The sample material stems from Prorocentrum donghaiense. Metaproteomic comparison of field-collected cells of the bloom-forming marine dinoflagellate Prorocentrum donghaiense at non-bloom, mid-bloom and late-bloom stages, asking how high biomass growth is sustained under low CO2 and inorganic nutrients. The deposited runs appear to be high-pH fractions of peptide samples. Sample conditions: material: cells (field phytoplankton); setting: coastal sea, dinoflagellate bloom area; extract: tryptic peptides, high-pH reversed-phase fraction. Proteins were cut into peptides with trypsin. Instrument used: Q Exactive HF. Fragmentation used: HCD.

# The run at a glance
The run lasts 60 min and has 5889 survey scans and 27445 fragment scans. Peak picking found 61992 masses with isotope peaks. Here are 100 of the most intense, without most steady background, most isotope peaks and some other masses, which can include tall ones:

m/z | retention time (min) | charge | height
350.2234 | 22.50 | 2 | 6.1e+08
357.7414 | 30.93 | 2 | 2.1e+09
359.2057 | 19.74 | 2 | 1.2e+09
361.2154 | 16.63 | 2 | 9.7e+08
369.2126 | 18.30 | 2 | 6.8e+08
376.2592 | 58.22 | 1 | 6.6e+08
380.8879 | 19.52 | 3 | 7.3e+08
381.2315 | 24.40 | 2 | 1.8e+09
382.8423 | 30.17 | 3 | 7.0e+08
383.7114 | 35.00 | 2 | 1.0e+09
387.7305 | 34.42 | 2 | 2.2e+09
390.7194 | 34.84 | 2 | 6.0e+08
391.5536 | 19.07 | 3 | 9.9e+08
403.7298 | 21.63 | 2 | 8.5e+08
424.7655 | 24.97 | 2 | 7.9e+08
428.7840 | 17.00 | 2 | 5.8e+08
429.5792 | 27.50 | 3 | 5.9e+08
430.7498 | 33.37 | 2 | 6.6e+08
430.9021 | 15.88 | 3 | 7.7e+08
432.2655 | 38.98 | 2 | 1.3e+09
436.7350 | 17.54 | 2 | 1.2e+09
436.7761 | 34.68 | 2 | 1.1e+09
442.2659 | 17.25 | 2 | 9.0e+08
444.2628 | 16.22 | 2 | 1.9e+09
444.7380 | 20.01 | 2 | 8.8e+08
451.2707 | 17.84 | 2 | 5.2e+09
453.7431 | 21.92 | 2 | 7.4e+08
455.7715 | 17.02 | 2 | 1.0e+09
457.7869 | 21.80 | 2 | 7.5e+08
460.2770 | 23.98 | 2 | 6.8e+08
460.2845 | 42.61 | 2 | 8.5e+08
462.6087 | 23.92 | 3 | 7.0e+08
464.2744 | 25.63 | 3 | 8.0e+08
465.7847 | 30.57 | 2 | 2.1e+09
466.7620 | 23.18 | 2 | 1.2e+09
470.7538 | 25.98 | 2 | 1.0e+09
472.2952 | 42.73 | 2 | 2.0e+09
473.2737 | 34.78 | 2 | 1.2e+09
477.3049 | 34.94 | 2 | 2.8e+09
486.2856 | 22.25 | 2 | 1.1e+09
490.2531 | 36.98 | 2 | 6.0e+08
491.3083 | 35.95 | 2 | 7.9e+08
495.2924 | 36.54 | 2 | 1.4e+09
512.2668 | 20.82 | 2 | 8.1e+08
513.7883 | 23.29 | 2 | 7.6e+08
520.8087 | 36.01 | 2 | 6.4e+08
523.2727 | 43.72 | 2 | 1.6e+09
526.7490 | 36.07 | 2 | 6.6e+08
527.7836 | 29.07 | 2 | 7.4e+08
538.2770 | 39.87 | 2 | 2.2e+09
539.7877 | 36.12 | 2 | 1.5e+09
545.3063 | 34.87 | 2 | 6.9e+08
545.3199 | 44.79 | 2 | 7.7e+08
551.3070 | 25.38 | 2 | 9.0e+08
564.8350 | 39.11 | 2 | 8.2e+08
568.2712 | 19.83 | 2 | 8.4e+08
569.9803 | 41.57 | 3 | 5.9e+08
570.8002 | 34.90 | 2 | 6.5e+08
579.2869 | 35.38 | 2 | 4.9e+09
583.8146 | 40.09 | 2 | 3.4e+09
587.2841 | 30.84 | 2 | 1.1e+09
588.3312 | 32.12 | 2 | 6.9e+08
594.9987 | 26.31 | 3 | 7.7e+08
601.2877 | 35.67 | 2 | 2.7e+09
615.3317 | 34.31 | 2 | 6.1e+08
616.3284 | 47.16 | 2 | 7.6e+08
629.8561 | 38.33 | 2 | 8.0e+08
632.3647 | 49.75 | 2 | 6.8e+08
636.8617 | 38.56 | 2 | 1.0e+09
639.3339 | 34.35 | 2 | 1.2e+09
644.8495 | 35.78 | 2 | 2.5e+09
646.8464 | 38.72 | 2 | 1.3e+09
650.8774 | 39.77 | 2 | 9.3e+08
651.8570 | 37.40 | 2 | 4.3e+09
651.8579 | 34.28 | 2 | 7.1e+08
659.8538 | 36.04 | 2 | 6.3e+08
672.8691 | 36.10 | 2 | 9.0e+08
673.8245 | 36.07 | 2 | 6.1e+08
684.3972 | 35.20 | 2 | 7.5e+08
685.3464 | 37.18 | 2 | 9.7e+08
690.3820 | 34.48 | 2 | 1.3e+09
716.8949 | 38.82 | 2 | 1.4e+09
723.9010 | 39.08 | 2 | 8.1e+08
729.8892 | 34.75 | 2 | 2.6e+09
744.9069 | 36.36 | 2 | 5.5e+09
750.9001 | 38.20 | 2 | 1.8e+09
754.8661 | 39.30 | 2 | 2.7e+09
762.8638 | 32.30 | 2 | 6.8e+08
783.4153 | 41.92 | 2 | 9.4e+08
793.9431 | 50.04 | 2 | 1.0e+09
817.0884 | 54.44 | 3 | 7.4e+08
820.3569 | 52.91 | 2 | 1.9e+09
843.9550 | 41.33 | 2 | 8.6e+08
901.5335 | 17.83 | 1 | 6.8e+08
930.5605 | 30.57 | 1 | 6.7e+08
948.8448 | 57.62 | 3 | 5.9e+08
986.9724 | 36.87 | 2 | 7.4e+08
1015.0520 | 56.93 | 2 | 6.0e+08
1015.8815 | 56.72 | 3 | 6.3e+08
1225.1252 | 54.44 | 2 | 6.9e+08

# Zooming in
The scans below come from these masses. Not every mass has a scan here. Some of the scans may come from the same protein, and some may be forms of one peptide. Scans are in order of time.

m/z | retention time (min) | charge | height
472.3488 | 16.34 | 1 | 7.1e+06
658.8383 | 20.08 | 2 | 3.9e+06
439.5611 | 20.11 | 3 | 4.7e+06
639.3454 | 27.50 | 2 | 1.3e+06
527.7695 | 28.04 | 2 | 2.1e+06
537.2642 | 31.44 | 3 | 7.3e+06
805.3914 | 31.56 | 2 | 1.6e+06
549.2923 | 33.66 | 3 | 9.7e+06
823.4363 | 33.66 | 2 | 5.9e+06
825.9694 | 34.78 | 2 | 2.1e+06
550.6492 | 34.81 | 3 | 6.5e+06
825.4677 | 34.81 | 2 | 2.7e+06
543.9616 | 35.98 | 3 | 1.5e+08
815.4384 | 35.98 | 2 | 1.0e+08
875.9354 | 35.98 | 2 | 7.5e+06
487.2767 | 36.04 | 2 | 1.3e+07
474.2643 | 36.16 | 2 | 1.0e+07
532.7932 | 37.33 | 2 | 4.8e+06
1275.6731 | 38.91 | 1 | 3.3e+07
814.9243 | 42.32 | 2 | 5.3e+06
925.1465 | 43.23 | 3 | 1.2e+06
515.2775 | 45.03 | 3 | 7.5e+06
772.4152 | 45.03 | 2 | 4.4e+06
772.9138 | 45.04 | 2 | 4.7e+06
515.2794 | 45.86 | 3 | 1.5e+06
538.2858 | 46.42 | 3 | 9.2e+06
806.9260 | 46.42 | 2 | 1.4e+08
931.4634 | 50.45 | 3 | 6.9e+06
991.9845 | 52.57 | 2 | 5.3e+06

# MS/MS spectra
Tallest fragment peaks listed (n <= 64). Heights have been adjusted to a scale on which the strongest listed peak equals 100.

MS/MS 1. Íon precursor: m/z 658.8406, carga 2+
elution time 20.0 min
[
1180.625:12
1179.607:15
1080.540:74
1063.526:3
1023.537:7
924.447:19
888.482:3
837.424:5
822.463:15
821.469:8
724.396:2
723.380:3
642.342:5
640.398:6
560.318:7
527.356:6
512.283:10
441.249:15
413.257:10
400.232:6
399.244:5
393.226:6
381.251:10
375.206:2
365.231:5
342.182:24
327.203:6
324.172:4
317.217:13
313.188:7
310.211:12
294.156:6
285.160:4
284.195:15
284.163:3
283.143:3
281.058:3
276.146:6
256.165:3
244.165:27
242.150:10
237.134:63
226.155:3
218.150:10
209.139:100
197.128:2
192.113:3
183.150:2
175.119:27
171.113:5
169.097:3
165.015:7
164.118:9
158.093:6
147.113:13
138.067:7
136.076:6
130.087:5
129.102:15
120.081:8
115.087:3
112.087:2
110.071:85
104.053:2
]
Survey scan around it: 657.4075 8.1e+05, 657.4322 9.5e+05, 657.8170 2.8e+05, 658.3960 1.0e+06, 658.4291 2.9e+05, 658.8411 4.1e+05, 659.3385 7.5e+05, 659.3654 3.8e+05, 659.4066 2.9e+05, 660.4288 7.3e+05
Possible peptides:
1. HVGVSNYGSAGLR [very high]
From: NADP-dependent oxidoreductase domain-containing protein (PCOR1329_LOCUS39587, A0ABN9TJ23, Prorocentrum cordatum)
Assignments:
immonium H 110.071
immonium R-NH3 112.087
immonium Y 136.076
y(1)-NH3 158.093
int GL 171.113
y(1) 175.119
a(2) 209.139
b(2) 237.134
int AGL 242.150
int VGV 256.165
b(3)-H2O 276.146
b(3) 294.156
a(4) 365.231
b(4) 393.226
y(6) 560.318
y(7) 723.380
y(8) 837.424
y(9) 924.447
y(10) 1023.537
y(11)-NH3 1063.526
y(11) 1080.540
y(12) 1179.607

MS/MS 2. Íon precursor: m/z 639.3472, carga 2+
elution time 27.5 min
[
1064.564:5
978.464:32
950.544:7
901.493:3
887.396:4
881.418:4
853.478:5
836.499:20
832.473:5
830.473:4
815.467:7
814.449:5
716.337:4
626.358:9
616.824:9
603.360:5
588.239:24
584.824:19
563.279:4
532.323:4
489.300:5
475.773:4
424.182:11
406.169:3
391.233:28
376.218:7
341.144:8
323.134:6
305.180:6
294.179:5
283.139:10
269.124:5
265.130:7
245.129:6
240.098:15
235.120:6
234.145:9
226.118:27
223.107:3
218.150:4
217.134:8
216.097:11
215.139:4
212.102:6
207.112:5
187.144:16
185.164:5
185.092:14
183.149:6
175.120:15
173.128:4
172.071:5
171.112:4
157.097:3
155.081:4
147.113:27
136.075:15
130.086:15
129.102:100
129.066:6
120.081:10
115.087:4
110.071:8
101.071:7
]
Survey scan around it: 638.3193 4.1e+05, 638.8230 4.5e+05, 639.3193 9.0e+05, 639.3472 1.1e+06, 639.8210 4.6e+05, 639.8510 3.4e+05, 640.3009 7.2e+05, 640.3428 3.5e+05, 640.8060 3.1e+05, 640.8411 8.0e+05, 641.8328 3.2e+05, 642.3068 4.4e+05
Possible peptides:
1. (-17.03)-QQTTPLHLAASK [very high]
From: CSD domain-containing protein (PCOR1329_LOCUS12363, A0ABN9QL37, Prorocentrum cordatum)
Assignments:
immonium Q 101.071
immonium H 110.071
y(1)-H2O 129.102
y(1)-NH3 130.086
y(1) 147.113
a(2) 212.102
y(2) 234.145
b(2) 240.098
y(3) 305.180
b(3)-H2O 323.134
b(3) 341.144
y(4) 376.218
b(4)-H2O 424.182
y(5) 489.300
int PLHLA 532.323
int PLHLAA 603.360
y(6) 626.358
y(8) 836.499

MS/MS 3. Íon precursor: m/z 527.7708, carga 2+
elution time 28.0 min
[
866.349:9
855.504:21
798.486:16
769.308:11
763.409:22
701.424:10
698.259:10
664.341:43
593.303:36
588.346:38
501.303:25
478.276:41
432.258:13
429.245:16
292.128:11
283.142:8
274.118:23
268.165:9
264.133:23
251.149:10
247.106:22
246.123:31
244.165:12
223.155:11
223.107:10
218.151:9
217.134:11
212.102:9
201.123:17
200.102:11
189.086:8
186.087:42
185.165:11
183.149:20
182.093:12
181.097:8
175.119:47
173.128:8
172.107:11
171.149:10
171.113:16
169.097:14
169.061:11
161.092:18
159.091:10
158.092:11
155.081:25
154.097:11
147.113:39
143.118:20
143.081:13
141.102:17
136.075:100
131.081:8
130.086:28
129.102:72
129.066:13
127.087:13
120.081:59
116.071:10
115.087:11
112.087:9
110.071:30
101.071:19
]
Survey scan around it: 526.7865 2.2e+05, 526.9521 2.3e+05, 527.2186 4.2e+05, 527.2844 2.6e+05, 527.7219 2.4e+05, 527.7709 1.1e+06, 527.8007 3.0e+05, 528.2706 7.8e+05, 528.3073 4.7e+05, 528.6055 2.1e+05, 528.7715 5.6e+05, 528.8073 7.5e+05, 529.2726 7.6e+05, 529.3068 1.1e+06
Possible peptides:
1. QYVADGVFR [very high]
From: DUF1015 domain-containing protein (PCOR1329_LOCUS25043, A0ABN9S343, Prorocentrum cordatum)
Assignments:
a(1) 101.071
immonium R-NH3 112.087
immonium F 120.081
immonium Y 136.075
y(1)-NH3 158.092
y(1) 175.119
a(2) 264.133
b(2)-H2O 274.118
b(2) 292.128
y(4) 478.276
y(5) 593.303
y(6) 664.341
y(7) 763.409

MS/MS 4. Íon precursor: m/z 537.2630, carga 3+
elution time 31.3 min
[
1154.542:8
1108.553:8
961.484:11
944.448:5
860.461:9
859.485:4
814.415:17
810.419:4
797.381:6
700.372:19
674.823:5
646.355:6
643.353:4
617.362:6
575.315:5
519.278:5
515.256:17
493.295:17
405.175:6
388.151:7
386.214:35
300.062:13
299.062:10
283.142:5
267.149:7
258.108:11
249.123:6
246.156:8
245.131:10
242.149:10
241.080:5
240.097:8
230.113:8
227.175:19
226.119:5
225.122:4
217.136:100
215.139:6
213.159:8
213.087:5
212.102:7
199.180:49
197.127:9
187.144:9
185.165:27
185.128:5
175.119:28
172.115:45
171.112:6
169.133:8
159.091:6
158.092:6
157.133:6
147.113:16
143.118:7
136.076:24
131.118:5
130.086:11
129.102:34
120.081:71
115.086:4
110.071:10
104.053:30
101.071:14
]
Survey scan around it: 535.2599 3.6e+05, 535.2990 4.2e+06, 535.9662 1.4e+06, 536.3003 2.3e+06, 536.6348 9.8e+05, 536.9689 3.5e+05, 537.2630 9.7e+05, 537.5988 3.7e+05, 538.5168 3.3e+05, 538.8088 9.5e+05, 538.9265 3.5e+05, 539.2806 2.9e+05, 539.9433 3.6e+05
Possible peptides:
1. MIQEFFNGKEPNR [very high]
From: a variant or close relative of Heat shock protein 70 (PCOR1329_LOCUS22529, A0ABN9RQZ7, Prorocentrum cordatum)
Assignments:
immonium Q 101.071
immonium M 104.053
immonium F 120.081
y(1)-NH3 158.092
y(1) 175.119
int PN 212.102
a(2) 217.136
int QE-CO 230.113
int QE-H2O 240.097
int IQ 242.149
b(2) 245.131
y(4)-H2O++ 249.123
int QE 258.108
y(3) 386.214
int QEF 405.175
y(4) 515.256
y(5) 643.353
y(6) 700.372
y(7)-NH3 797.381
y(7) 814.415
y(8)-NH3 944.448
y(8) 961.484
y(9) 1108.553

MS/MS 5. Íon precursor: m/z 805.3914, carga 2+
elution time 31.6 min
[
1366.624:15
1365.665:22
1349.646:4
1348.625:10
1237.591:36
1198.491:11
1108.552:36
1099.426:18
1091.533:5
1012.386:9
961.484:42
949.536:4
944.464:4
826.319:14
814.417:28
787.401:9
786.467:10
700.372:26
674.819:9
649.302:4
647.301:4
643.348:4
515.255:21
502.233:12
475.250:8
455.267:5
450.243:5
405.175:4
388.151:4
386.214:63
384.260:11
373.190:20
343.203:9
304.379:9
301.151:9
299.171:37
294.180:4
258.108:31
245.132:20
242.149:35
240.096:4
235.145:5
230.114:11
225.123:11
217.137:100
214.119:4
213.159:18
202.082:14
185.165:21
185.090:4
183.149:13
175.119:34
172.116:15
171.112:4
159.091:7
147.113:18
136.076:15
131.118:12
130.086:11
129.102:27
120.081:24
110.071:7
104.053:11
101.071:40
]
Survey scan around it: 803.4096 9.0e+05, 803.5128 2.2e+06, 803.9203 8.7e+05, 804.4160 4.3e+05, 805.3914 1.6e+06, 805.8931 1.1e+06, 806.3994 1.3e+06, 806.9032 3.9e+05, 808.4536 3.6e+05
The same neutral mass as scan 4, in a different charge state and at about the same time. Shared peaks include scan 4's y(1), y(3), y(4), y(5), y(6), y(7), y(8) and y(9).
Possible peptides:
1. MIQEFFNGKEPNR [very high]
From: a variant or close relative of Heat shock protein 70 (PCOR1329_LOCUS22529, A0ABN9RQZ7, Prorocentrum cordatum)
Assignments:
immonium Q 101.071
immonium M 104.053
immonium F 120.081
y(1) 175.119
a(2) 217.137
int QE-CO 230.114
int QE-H2O 240.096
int IQ 242.149
b(2) 245.132
int QE 258.108
b(3) 373.190
y(3) 386.214
int QEF 405.175
b(4) 502.233
y(4) 515.255
y(5) 643.348
b(5) 649.302
y(11)-NH3++ 674.819
y(6) 700.372
y(7) 814.417
y(8)-NH3 944.464
y(8) 961.484
y(9)-NH3 1091.533
y(9) 1108.552
y(10) 1237.591
y(11)-NH3 1348.625
y(11) 1365.665

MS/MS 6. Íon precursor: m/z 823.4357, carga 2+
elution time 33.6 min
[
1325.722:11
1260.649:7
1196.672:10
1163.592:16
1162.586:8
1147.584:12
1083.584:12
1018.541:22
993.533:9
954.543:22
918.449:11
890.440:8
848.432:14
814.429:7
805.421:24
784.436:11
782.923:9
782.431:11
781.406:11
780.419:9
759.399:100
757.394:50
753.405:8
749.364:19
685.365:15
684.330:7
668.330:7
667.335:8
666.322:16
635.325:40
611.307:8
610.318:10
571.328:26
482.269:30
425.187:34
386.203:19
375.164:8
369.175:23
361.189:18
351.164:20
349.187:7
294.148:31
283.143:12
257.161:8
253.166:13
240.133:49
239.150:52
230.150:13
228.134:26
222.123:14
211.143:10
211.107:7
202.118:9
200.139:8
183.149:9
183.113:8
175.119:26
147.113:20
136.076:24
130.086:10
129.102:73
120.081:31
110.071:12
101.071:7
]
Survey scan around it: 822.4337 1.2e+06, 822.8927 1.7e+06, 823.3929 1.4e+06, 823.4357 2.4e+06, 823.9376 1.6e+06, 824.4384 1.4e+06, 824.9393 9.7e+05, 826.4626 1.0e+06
Possible peptides:
1. QKELEGIVNPIMM(+15.99)K [high]
From: Heat shock protein 70 (PCOR1329_LOCUS22529, A0ABN9RQZ7, Prorocentrum cordatum)
Assignments:
a(1) 101.071
y(1)-H2O 129.102
y(1)-NH3 130.086
y(1) 147.113
int PI-CO 183.149
int PI 211.143
y(2)-CH4SO 230.150
b(2)-H2O 239.150
b(2)-NH3 240.133
b(2) 257.161
y(2) 294.148
y(3)-CH4SO 361.189
b(3)-NH3 369.175
b(3) 386.203
y(3) 425.187
y(5)-CH4SO 571.328
b(5)-H2O 610.318
b(5)-NH3 611.307
y(5) 635.325
b(6)-H2O 667.335
b(6)-NH3 668.330
y(6)-CH4SO 685.365
y(6) 749.364
y(13)++ 759.399
b(7)-H2O 780.419
b(7)-NH3 781.406
y(7)-CH4SO 784.436
precursor-H2O++ 814.429
y(7) 848.432
y(9)-CH4SO 954.543
b(9)-H2O 993.533
y(9) 1018.541
y(10)-CH4SO 1083.584
y(10) 1147.584
y(11)-CH4SO 1196.672
y(11) 1260.649

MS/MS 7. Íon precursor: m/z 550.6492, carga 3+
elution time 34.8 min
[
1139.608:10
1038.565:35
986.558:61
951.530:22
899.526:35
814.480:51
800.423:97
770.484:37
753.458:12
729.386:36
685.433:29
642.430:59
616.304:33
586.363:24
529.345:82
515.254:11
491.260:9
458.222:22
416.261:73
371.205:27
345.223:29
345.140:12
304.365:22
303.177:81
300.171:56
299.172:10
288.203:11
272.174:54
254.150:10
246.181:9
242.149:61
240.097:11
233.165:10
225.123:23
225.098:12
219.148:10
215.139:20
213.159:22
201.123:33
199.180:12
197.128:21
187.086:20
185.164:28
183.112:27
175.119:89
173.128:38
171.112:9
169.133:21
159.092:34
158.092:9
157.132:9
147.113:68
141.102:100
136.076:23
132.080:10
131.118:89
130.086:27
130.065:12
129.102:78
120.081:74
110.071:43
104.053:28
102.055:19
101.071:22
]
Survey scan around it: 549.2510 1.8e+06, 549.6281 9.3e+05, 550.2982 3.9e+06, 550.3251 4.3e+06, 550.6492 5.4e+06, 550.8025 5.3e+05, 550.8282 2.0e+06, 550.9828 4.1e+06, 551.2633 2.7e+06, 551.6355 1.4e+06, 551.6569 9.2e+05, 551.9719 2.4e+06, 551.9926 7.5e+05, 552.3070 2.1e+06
Possible peptides:
1. LQGVLTSHEVQAVLR [very high]
From: Glycerol-3-phosphate dehydrogenase [NAD(+)] (PCOR1329_LOCUS75172, A0ABN9XFD4, Prorocentrum cordatum)
Assignments:
immonium Q 101.071
immonium E 102.055
immonium H 110.071
y(1)-NH3 158.092
y(1) 175.119
b(2)-NH3 225.123
b(2) 242.149
y(2) 288.203
b(3) 299.172
y(5) 586.363
y(6) 685.433
y(7) 814.480
y(8) 951.530
y(9) 1038.565
y(10) 1139.608

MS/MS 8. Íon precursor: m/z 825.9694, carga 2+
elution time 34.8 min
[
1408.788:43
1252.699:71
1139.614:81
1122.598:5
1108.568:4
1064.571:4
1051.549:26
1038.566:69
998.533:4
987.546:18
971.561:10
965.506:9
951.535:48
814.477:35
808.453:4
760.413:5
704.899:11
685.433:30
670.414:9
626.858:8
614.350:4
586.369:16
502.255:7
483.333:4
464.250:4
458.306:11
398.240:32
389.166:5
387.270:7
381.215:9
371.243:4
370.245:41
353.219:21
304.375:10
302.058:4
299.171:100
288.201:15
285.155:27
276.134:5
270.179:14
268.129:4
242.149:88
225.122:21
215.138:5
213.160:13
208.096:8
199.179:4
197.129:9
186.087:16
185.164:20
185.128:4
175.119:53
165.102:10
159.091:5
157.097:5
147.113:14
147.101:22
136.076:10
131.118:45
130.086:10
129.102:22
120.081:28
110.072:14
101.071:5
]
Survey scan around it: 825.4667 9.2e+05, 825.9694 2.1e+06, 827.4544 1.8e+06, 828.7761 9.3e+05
Possible peptides:
1. LQGVLTSHEVQAVLR via the M+1 peak [very high]
From: Glycerol-3-phosphate dehydrogenase [NAD(+)] (PCOR1329_LOCUS75172, A0ABN9XFD4, Prorocentrum cordatum)
Assignments:
immonium Q 101.071
immonium H 110.072
int GV-CO 129.102
int GV 157.097
y(1) 175.119
int VL-CO 185.164
int QG 186.087
int LT-H2O 197.129
int VL 213.160
int LT 215.138
b(2)-NH3 225.122
b(2) 242.149
int GVL 270.179
int QGV 285.155
y(2) 288.201
b(3) 299.171
y(3)-NH3 370.245
b(4)-NH3 381.215
y(3) 387.270
b(4) 398.240
y(4) 458.306
y(5) 586.369
y(11)++ 626.858
y(6) 685.433
y(13)++ 704.899
y(14)-NH3++ 760.413
y(7) 814.477
y(8) 951.535
b(9) 965.506
y(9) 1038.566
b(10) 1064.571
y(10)-NH3 1122.598
y(10) 1139.614
y(11) 1252.699
y(13) 1408.788

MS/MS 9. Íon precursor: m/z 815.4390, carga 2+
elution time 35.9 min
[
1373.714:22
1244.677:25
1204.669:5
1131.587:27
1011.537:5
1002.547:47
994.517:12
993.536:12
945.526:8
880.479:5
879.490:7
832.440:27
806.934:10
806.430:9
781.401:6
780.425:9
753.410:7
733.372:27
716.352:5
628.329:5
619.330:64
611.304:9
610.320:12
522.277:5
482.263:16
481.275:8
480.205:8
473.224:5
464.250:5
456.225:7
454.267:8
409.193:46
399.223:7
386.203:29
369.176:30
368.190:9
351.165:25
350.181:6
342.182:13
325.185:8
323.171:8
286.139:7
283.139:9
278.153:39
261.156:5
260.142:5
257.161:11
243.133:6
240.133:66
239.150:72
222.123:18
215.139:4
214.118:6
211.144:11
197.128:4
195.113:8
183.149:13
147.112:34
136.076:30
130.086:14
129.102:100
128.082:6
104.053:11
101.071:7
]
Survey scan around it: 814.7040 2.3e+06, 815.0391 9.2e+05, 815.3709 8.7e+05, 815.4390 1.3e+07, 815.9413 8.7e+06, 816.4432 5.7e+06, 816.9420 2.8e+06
Relative to scan 6, the neutral mass is about 15.99 Da lighter. Shared peaks include scan 6's b(2), b(3) and y(1). Moved by the same mass: scan 6's y(2) to 278.153, y(3) to 409.193, y(5) to 619.330, y(6) to 733.372, y(7) to 832.440.
Possible peptides:
1. QKELEGIVNPIMMK [very high]
From: Heat shock protein 70 (PCOR1329_LOCUS22529, A0ABN9RQZ7, Prorocentrum cordatum)
Assignments:
a(1) 101.071
immonium M 104.053
y(1)-H2O 129.102
y(1)-NH3 130.086
y(1) 147.112
int PI-CO 183.149
int PI 211.144
int VN 214.118
int EL-CO 215.139
b(2)-H2O 239.150
b(2)-NH3 240.133
int EL 243.133
b(2) 257.161
y(2)-H2O 260.142
y(2) 278.153
int NPI 325.185
int PIM 342.182
b(3)-H2O 368.190
b(3)-NH3 369.176
b(3) 386.203
int EGIV 399.223
y(3) 409.193
int NPIM 456.225
int PIMM 473.224
b(4)-H2O 481.275
b(4)-NH3 482.263
y(4) 522.277
b(5)-H2O 610.320
b(5)-NH3 611.304
y(5) 619.330
b(5) 628.329
y(6)-NH3 716.352
y(6) 733.372
b(7)-H2O 780.425
b(7)-NH3 781.401
precursor-H2O++ 806.430
precursor-H2O++ isotope 806.934
y(7) 832.440
b(8)-H2O 879.490
b(8)-NH3 880.479
y(8) 945.526
b(9)-H2O 993.536
b(9)-NH3 994.517
y(9) 1002.547
b(9) 1011.537
y(10) 1131.587
y(11) 1244.677
y(12) 1373.714

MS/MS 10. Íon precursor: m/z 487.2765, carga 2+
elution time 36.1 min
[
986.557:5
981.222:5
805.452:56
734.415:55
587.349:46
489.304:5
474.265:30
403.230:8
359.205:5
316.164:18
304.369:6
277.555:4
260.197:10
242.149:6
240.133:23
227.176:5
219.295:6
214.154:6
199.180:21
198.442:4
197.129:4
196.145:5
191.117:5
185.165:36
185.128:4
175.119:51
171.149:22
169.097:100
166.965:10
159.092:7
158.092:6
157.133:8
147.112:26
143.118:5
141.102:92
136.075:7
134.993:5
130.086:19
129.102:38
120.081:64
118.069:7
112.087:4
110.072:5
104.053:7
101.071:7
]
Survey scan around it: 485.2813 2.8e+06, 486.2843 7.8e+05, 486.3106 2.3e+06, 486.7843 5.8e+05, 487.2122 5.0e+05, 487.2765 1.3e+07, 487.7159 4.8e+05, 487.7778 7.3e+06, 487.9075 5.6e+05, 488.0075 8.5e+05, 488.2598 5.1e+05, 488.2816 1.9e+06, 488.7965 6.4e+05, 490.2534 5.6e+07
Possible peptides:
1. APAFLALDR [very high]
From: DUF1015 domain-containing protein (PCOR1329_LOCUS25043, A0ABN9S343, Prorocentrum cordatum)
Assignments:
immonium R-NH3 112.087
immonium F 120.081
a(2) 141.102
int LA-CO 157.133
y(1)-NH3 158.092
b(2) 169.097
y(1) 175.119
int LA 185.128
b(3) 240.133
int PAF 316.164
y(3) 403.230
y(4) 474.265
y(5) 587.349
y(6) 734.415
y(7) 805.452

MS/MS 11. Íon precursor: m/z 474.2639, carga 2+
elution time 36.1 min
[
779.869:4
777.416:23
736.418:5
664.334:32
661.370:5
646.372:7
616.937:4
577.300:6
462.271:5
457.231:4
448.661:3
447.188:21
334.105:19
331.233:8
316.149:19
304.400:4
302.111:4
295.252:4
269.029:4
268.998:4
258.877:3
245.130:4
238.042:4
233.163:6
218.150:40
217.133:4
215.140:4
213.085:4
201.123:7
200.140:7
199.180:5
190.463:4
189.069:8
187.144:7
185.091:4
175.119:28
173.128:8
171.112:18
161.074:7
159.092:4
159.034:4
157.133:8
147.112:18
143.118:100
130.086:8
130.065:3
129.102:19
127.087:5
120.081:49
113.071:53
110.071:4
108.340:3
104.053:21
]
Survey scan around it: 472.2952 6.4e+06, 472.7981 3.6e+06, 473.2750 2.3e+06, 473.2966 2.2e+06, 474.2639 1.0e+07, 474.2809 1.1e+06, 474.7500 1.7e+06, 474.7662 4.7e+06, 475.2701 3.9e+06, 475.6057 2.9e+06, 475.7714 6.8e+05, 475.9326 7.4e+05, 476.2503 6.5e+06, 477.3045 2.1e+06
Possible peptides:
1. GLISDMIAK [very high]
From: Uncharacterized protein (PCOR1329_LOCUS13929, A0ABN9QQ15, Prorocentrum cordatum)
Assignments:
immonium M 104.053
y(1)-H2O 129.102
y(1)-NH3 130.086
a(2) 143.118
y(1) 147.112
b(2) 171.112
y(2)-H2O 200.140
y(2)-NH3 201.123
y(2) 218.150
int MI 245.130
int ISD 316.149
y(3) 331.233
int SDM 334.105
int ISDM 447.188
y(4) 462.271
y(5) 577.300
y(6) 664.334
y(7) 777.416

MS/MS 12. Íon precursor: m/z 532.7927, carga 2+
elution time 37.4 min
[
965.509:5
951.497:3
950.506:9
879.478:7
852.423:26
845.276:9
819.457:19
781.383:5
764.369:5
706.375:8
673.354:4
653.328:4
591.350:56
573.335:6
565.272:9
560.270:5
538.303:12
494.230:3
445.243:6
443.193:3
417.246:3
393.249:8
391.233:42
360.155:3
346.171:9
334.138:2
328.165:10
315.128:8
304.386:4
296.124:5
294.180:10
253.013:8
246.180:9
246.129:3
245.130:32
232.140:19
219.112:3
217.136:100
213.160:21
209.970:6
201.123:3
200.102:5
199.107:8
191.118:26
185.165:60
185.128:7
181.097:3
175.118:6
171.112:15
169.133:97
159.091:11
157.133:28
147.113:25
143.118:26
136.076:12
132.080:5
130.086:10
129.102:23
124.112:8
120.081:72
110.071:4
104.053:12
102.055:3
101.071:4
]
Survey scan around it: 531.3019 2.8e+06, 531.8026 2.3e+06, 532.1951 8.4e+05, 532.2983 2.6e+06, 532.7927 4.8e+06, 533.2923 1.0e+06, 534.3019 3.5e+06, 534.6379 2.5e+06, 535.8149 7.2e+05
Possible peptides:
1. VLAQDFPFK [very high]
From: Stalled ribosome sensor GCN1-like N-terminal domain-containing protein (PCOR1329_LOCUS24799, A0ABN9S081, Prorocentrum cordatum)
Assignments:
immonium Q 101.071
immonium F 120.081
y(1)-H2O 129.102
y(1)-NH3 130.086
y(1) 147.113
a(2) 185.165
b(2) 213.160
y(2) 294.180
int AQD 315.128
int DFP 360.155
y(3) 391.233
y(4) 538.303
y(5) 653.328
y(6) 781.383
y(7) 852.423
y(8) 965.509

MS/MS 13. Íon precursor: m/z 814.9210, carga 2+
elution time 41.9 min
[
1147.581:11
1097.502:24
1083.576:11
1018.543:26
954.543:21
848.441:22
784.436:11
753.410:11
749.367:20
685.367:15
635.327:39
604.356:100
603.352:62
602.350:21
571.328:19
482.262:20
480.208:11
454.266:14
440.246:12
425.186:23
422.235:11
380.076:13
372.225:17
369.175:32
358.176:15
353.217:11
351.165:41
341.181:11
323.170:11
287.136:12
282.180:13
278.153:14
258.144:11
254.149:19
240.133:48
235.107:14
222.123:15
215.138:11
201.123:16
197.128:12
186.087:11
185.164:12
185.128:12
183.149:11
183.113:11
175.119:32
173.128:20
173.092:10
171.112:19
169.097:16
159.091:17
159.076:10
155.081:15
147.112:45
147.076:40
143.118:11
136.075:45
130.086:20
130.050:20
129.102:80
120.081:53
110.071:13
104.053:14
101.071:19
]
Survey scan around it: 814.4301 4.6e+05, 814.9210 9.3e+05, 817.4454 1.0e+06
Compared with scan 6, the neutral mass is about 17.03 Da lighter. Shared peaks include that scan's y(1), y(3), y(5), y(6), y(7), y(9) and y(10). Shifted by that mass: that scan's b(2) to 240.133, b(3) to 369.175.
Possible peptides:
1. (-17.03)-QKELEGIVNPIM(+15.99)MK [high]
From: Heat shock protein 70 (PCOR1329_LOCUS22529, A0ABN9RQZ7, Prorocentrum cordatum)
Assignments:
immonium Q 101.071
immonium M 104.053
y(1)-H2O 129.102
y(1)-NH3 130.086
y(1) 147.112
b(2)-H2O 222.123
b(2) 240.133
y(2) 278.153
a(3) 341.181
b(3)-H2O 351.165
int PIM(+15.99) 358.176
b(3) 369.175
y(3) 425.186
a(4) 454.266
b(4) 482.262
y(5)-CH4SO 571.328
y(5) 635.327
y(6)-CH4SO 685.367
y(6) 749.367
y(7)-CH4SO 784.436
y(7) 848.441
y(9)-CH4SO 954.543
y(9) 1018.543
y(10) 1147.581

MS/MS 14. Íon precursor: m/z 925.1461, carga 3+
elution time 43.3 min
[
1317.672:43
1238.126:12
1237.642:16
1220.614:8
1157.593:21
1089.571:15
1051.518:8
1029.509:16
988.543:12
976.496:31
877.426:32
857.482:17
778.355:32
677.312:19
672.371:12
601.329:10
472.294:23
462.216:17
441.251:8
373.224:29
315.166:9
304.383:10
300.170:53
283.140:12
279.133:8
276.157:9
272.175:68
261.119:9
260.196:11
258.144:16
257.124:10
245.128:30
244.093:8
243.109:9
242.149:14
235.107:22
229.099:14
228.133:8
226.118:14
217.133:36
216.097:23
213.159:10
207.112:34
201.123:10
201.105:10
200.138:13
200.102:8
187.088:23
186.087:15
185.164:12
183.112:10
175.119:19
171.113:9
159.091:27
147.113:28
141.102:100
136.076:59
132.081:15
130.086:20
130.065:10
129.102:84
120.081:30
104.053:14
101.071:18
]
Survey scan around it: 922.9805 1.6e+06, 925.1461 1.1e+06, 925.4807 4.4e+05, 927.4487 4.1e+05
Possible peptides:
1. LWPFKVEAGQGDKPMIVVTSQGEEK [very high]
From: a variant or close relative of Heat shock protein 70 (PCOR1329_LOCUS22529, A0ABN9RQZ7, Prorocentrum cordatum)
Assignments:
immonium Q 101.071
immonium M 104.053
immonium F 120.081
y(1)-H2O 129.102
y(1)-NH3 130.086
y(1) 147.113
immonium W 159.091
int GQG 243.109
int AGQ 257.124
y(2)-H2O 258.144
a(2) 272.175
y(2) 276.157
b(2) 300.170
int PFK 373.224
int PMIV 441.251
y(4) 462.216
int PFKV 472.294
int PFKVEA 672.371
y(6) 677.312
y(7) 778.355
y(8) 877.426
y(9) 976.496
y(20)++ 1051.518
y(10) 1089.571
y(11) 1220.614
y(23)++ 1237.642
y(12) 1317.672

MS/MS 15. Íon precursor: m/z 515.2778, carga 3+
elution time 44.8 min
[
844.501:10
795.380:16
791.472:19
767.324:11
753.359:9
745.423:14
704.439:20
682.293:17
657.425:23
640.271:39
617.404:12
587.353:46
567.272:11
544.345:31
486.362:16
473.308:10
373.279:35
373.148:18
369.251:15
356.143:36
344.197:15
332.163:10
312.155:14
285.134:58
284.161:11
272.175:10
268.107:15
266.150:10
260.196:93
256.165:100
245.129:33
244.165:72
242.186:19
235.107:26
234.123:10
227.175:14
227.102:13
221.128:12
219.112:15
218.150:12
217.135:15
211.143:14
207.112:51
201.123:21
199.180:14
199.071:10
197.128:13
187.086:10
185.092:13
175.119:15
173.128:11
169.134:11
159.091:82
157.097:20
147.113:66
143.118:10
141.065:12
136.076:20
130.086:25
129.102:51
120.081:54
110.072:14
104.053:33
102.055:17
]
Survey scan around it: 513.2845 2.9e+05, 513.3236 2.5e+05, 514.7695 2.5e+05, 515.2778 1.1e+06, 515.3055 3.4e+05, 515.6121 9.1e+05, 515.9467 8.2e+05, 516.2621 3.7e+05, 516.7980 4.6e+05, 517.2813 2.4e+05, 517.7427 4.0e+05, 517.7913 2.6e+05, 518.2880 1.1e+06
Possible peptides:
1. FHPEEISSMILLK [very high]
From: Heat shock protein 70 (PCOR1329_LOCUS22529, A0ABN9RQZ7, Prorocentrum cordatum)
Assignments:
immonium E 102.055
immonium M 104.053
immonium H 110.072
immonium F 120.081
y(1)-H2O 129.102
y(1)-NH3 130.086
y(1) 147.113
y(2)-H2O 242.186
y(2) 260.196
b(2) 285.134
int SMI 332.163
int PEE 356.143
y(3) 373.279
y(4) 486.362
y(5) 617.404
b(5) 640.271
y(6) 704.439
b(6) 753.359
y(7) 791.472

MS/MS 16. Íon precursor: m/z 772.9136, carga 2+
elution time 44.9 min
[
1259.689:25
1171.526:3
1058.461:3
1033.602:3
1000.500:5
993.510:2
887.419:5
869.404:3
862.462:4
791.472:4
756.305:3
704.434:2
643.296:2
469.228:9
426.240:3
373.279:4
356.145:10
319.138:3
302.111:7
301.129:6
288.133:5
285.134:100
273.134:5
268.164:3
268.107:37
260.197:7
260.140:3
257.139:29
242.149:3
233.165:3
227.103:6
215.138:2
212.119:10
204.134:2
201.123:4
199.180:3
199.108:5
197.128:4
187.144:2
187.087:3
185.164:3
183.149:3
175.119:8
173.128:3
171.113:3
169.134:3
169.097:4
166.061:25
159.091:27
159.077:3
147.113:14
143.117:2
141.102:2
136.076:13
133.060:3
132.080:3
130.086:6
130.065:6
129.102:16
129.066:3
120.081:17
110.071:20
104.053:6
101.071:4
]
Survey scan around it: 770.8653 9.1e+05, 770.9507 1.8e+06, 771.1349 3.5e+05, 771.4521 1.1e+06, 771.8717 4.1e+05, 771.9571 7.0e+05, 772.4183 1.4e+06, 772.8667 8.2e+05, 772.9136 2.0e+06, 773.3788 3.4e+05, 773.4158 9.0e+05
Possible peptides:
1. FHPEEISSMILLK via the M+1 peak [very high]
From: Heat shock protein 70 (PCOR1329_LOCUS22529, A0ABN9RQZ7, Prorocentrum cordatum)
Assignments:
immonium M 104.053
immonium H 110.071
immonium F 120.081
y(1)-H2O 129.102
y(1)-NH3 130.086
y(1) 147.113
int IS-CO 173.128
int PE-CO 199.108
int IS 201.123
int PE 227.103
a(2) 257.139
y(2) 260.197
b(2) 285.134
int PEE 356.145
y(3) 373.279
int PEEI 469.228
int PEEISS 643.296
y(6) 704.434
y(7) 791.472
y(9) 1033.602
b(9) 1058.461
y(11) 1259.689

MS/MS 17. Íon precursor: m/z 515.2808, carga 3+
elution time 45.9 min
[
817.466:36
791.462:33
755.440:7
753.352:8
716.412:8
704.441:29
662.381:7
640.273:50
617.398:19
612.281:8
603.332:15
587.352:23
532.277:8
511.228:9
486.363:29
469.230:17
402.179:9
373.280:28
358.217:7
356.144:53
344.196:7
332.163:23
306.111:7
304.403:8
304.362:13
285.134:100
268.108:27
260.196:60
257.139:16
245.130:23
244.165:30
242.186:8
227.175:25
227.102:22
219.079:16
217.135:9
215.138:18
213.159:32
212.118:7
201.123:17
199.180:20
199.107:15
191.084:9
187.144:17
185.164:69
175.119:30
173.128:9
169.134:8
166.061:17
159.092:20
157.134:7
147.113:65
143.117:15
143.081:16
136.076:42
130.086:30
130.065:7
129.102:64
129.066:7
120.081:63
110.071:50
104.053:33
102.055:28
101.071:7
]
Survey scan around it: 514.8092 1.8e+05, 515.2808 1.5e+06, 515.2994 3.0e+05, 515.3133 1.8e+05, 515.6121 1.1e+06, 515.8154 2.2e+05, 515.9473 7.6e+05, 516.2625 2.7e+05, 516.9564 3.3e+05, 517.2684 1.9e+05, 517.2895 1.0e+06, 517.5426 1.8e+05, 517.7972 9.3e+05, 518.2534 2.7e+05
Same precursor as scan 15. Shared peaks include that scan's b(6), y(1), y(2), y(3), y(4), y(5), y(6) and y(7).
Possible peptides:
1. FHPEEISSMILLK [high]
From: Heat shock protein 70 (PCOR1329_LOCUS22529, A0ABN9RQZ7, Prorocentrum cordatum)
Assignments:
immonium E 102.055
immonium M 104.053
immonium H 110.071
immonium F 120.081
y(1)-H2O 129.102
y(1)-NH3 130.086
y(1) 147.113
int IS-CO 173.128
y(3)++ 187.144
int SM-CO 191.084
int PE-CO 199.107
int IL-CO 199.180
int IS 201.123
int MI-CO 217.135
int SM 219.079
int PE 227.102
int IL 227.175
y(2)-H2O 242.186
int MI 245.130
a(2) 257.139
y(2) 260.196
b(2) 285.134
int SSM 306.111
int SMI 332.163
int PEE 356.144
int MIL 358.217
y(3) 373.280
int PEEI 469.230
y(4) 486.363
b(4) 511.228
a(5) 612.281
y(5) 617.398
b(5) 640.273
y(6) 704.441
b(6) 753.352
y(7) 791.462

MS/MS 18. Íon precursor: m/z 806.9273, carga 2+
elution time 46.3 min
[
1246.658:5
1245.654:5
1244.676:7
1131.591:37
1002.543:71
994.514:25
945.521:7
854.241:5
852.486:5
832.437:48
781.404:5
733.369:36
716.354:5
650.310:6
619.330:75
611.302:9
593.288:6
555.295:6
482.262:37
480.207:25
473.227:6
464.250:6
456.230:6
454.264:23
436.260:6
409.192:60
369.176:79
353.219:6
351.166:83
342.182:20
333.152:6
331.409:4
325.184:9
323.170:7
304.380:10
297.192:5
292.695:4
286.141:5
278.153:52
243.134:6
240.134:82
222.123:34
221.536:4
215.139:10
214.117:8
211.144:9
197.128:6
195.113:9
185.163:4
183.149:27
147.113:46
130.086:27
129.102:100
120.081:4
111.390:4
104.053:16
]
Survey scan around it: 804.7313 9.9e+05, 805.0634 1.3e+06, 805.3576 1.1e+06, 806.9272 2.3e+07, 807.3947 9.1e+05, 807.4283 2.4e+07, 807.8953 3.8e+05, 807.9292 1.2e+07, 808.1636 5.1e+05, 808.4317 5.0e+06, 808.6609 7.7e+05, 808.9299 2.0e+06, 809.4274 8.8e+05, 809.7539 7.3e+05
Compared with scan 13, the neutral mass is about 15.99 Da lighter. Recurring here: that scan's b(2), b(3), b(4), y(1) and y(2). Moved by the same mass: scan 13's y(3) to 409.192, y(5) to 619.330, y(6) to 733.369, y(7) to 832.437, y(9) to 1002.543.
Possible peptides:
1. (-17.03)-QKELEGIVNPIMMK [very high]
From: Heat shock protein 70 (PCOR1329_LOCUS22529, A0ABN9RQZ7, Prorocentrum cordatum)
Assignments:
immonium M 104.053
y(1)-H2O 129.102
y(1)-NH3 130.086
y(1) 147.113
int PI-CO 183.149
int PI 211.144
int VN 214.117
int EL-CO 215.139
b(2)-H2O 222.123
b(2) 240.134
int EL 243.134
y(2) 278.153
int NPI 325.184
int PIM 342.182
b(3)-H2O 351.166
b(3) 369.176
y(3) 409.192
a(4) 454.264
int NPIM 456.230
b(4)-H2O 464.250
int PIMM 473.227
b(4) 482.262
b(5)-H2O 593.288
b(5) 611.302
y(5) 619.330
b(6)-H2O 650.310
y(6)-NH3 716.354
y(6) 733.369
b(7) 781.404
y(7) 832.437
y(8) 945.521
b(9) 994.514
y(9) 1002.543
y(10) 1131.591
y(11) 1244.676

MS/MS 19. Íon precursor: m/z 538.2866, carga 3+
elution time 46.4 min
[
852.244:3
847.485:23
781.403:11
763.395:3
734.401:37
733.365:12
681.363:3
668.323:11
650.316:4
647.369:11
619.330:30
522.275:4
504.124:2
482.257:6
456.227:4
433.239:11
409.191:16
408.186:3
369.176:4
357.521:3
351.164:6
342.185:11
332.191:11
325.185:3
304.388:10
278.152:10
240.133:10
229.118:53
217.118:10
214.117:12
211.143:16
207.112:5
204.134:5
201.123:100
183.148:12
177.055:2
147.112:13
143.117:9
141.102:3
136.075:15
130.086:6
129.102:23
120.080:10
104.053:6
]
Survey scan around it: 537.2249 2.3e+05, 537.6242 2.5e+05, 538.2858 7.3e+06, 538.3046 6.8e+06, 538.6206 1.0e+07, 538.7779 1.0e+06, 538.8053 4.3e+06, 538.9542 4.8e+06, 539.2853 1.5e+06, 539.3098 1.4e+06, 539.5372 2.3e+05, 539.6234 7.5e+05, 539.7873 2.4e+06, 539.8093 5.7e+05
Same neutral mass as scan 18, at another charge and at about the same time. Recurring here: that scan's b(3), b(4), b(7), y(1), y(2), y(3), y(5) and y(6).
Possible peptides:
1. (-17.03)-QKELEGIVNPIMMK [very high]
From: Heat shock protein 70 (PCOR1329_LOCUS22529, A0ABN9RQZ7, Prorocentrum cordatum)
Assignments:
immonium M 104.053
y(1)-H2O 129.102
y(1)-NH3 130.086
y(1) 147.112
b(2) 240.133
y(2) 278.152
int NPI 325.185
int PIM 342.185
b(3)-H2O 351.164
b(3) 369.176
y(3) 409.191
int NPIM 456.227
b(4) 482.257
y(4) 522.275
y(5) 619.330
b(6)-H2O 650.316
b(6) 668.323
y(6) 733.365
b(7)-H2O 763.395
b(7) 781.403

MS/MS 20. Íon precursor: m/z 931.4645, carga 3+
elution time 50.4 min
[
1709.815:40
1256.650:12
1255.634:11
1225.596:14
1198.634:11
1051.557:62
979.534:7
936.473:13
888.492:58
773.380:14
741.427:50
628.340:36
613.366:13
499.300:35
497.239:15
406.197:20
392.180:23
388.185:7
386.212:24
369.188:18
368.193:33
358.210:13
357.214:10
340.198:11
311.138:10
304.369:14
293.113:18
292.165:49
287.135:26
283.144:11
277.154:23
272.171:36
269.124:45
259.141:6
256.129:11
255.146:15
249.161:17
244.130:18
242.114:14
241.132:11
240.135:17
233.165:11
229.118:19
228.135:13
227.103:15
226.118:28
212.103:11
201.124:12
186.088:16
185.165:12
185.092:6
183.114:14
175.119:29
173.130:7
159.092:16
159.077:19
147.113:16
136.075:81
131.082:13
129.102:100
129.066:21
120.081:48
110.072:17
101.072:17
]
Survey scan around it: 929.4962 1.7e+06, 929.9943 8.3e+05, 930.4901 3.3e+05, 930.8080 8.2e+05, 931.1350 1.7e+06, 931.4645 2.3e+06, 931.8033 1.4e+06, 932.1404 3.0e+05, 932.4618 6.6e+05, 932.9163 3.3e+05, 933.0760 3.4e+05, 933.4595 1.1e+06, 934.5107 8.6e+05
Possible peptides:
1. GAGTVEYLYKPENNGFYFLELNPR via the M+1 peak [very high]
From: Acetyl-CoA carboxylase (PCOR1329_LOCUS72362, A0ABN9X0Q4, Prorocentrum cordatum)
Assignments:
a(2) 101.072
immonium F 120.081
b(2) 129.066
int GT-CO 131.082
immonium Y 136.075
int GT 159.077
int TV-CO 173.130
y(1) 175.119
int TV-H2O 183.114
b(3) 186.088
int TV 201.124
int NP 212.103
int PE 227.103
int LN 228.135
int VE 229.118
int YL-CO 249.161
y(2)-NH3 255.146
a(4) 259.141
b(4)-H2O 269.124
y(2) 272.171
int YL 277.154
int FY-CO 283.144
b(4) 287.135
int YK 292.165
int EY 293.113
int FY 311.138
b(5)-H2O 368.193
y(3)-NH3 369.188
y(3) 386.212
int EYL-H2O 388.185
int VEY 392.180
int EYL 406.197
b(6)-H2O 497.239
y(4) 499.300
y(5) 628.340
y(6) 741.427
b(8)-H2O 773.380
y(7) 888.492
y(8) 1051.557
y(9) 1198.634
y(10) 1255.634
y(14) 1709.815

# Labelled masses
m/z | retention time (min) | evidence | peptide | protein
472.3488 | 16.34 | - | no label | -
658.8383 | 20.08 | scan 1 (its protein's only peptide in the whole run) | HVGVSNYGSAGLR | NADP-dependent oxidoreductase domain-containing protein (A0ABN9TJ23) (rests on one peptide)
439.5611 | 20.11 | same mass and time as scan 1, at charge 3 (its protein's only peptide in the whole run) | HVGVSNYGSAGLR | NADP-dependent oxidoreductase domain-containing protein (A0ABN9TJ23) (rests on one peptide)
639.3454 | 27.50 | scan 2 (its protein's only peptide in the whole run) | (-17.03)-QQTTPLHLAASK | CSD domain-containing protein (A0ABN9QL37) (rests on one peptide)
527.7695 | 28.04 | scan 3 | QYVADGVFR | DUF1015 domain-containing protein (A0ABN9S343)
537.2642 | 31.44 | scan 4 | MIQEFFNGKEPNR | a variant or close relative of Heat shock protein 70 (A0ABN9RQZ7)
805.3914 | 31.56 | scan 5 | MIQEFFNGKEPNR | a variant or close relative of Heat shock protein 70 (A0ABN9RQZ7)
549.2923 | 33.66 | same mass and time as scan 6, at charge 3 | QKELEGIVNPIMM(+15.99)K | Heat shock protein 70 (A0ABN9RQZ7)
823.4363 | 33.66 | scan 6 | QKELEGIVNPIMM(+15.99)K | Heat shock protein 70 (A0ABN9RQZ7)
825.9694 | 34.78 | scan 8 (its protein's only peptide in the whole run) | LQGVLTSHEVQAVLR via the M+1 peak | Glycerol-3-phosphate dehydrogenase [NAD(+)] (A0ABN9XFD4) (rests on one peptide)
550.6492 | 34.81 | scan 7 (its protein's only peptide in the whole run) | LQGVLTSHEVQAVLR | Glycerol-3-phosphate dehydrogenase [NAD(+)] (A0ABN9XFD4) (rests on one peptide)
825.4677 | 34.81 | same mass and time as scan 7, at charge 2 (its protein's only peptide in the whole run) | LQGVLTSHEVQAVLR | Glycerol-3-phosphate dehydrogenase [NAD(+)] (A0ABN9XFD4) (rests on one peptide)
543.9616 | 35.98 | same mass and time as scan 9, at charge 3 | QKELEGIVNPIMMK | Heat shock protein 70 (A0ABN9RQZ7)
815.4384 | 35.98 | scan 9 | QKELEGIVNPIMMK | Heat shock protein 70 (A0ABN9RQZ7)
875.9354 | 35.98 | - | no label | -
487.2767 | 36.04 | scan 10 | APAFLALDR | DUF1015 domain-containing protein (A0ABN9S343)
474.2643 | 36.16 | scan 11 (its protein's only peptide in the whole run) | GLISDMIAK | Uncharacterized protein (A0ABN9QQ15) (rests on one peptide)
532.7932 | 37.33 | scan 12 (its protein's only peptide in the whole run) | VLAQDFPFK | Stalled ribosome sensor GCN1-like N-terminal domain-containing protein (A0ABN9S081) (rests on one peptide)
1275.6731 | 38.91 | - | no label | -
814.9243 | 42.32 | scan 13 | (-17.03)-QKELEGIVNPIM(+15.99)MK | Heat shock protein 70 (A0ABN9RQZ7)
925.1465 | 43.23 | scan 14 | LWPFKVEAGQGDKPMIVVTSQGEEK | a variant or close relative of Heat shock protein 70 (A0ABN9RQZ7)
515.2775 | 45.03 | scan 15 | FHPEEISSMILLK | Heat shock protein 70 (A0ABN9RQZ7)
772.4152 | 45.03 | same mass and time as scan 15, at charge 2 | FHPEEISSMILLK | Heat shock protein 70 (A0ABN9RQZ7)
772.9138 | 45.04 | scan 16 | FHPEEISSMILLK via the M+1 peak | Heat shock protein 70 (A0ABN9RQZ7)
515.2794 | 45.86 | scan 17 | FHPEEISSMILLK | Heat shock protein 70 (A0ABN9RQZ7)
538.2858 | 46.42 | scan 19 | (-17.03)-QKELEGIVNPIMMK | Heat shock protein 70 (A0ABN9RQZ7)
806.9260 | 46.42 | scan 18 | (-17.03)-QKELEGIVNPIMMK | Heat shock protein 70 (A0ABN9RQZ7)
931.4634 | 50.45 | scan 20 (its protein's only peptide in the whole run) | GAGTVEYLYKPENNGFYFLELNPR via the M+1 peak | Acetyl-CoA carboxylase (A0ABN9X0Q4) (rests on one peptide)
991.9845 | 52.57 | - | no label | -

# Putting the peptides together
- Scans 3 and 10: 2 peptides of DUF1015 domain-containing protein (PCOR1329_LOCUS25043, A0ABN9S343, Prorocentrum cordatum). These scans cover residues 98-106 and 109-117 of its 442 residues.
- Scans 4, 5, 6, 9, 13, 14, 15, 16, 17, 18 and 19: 4 peptides of Heat shock protein 70 (PCOR1329_LOCUS22529, A0ABN9RQZ7, Prorocentrum cordatum) or of its close relatives.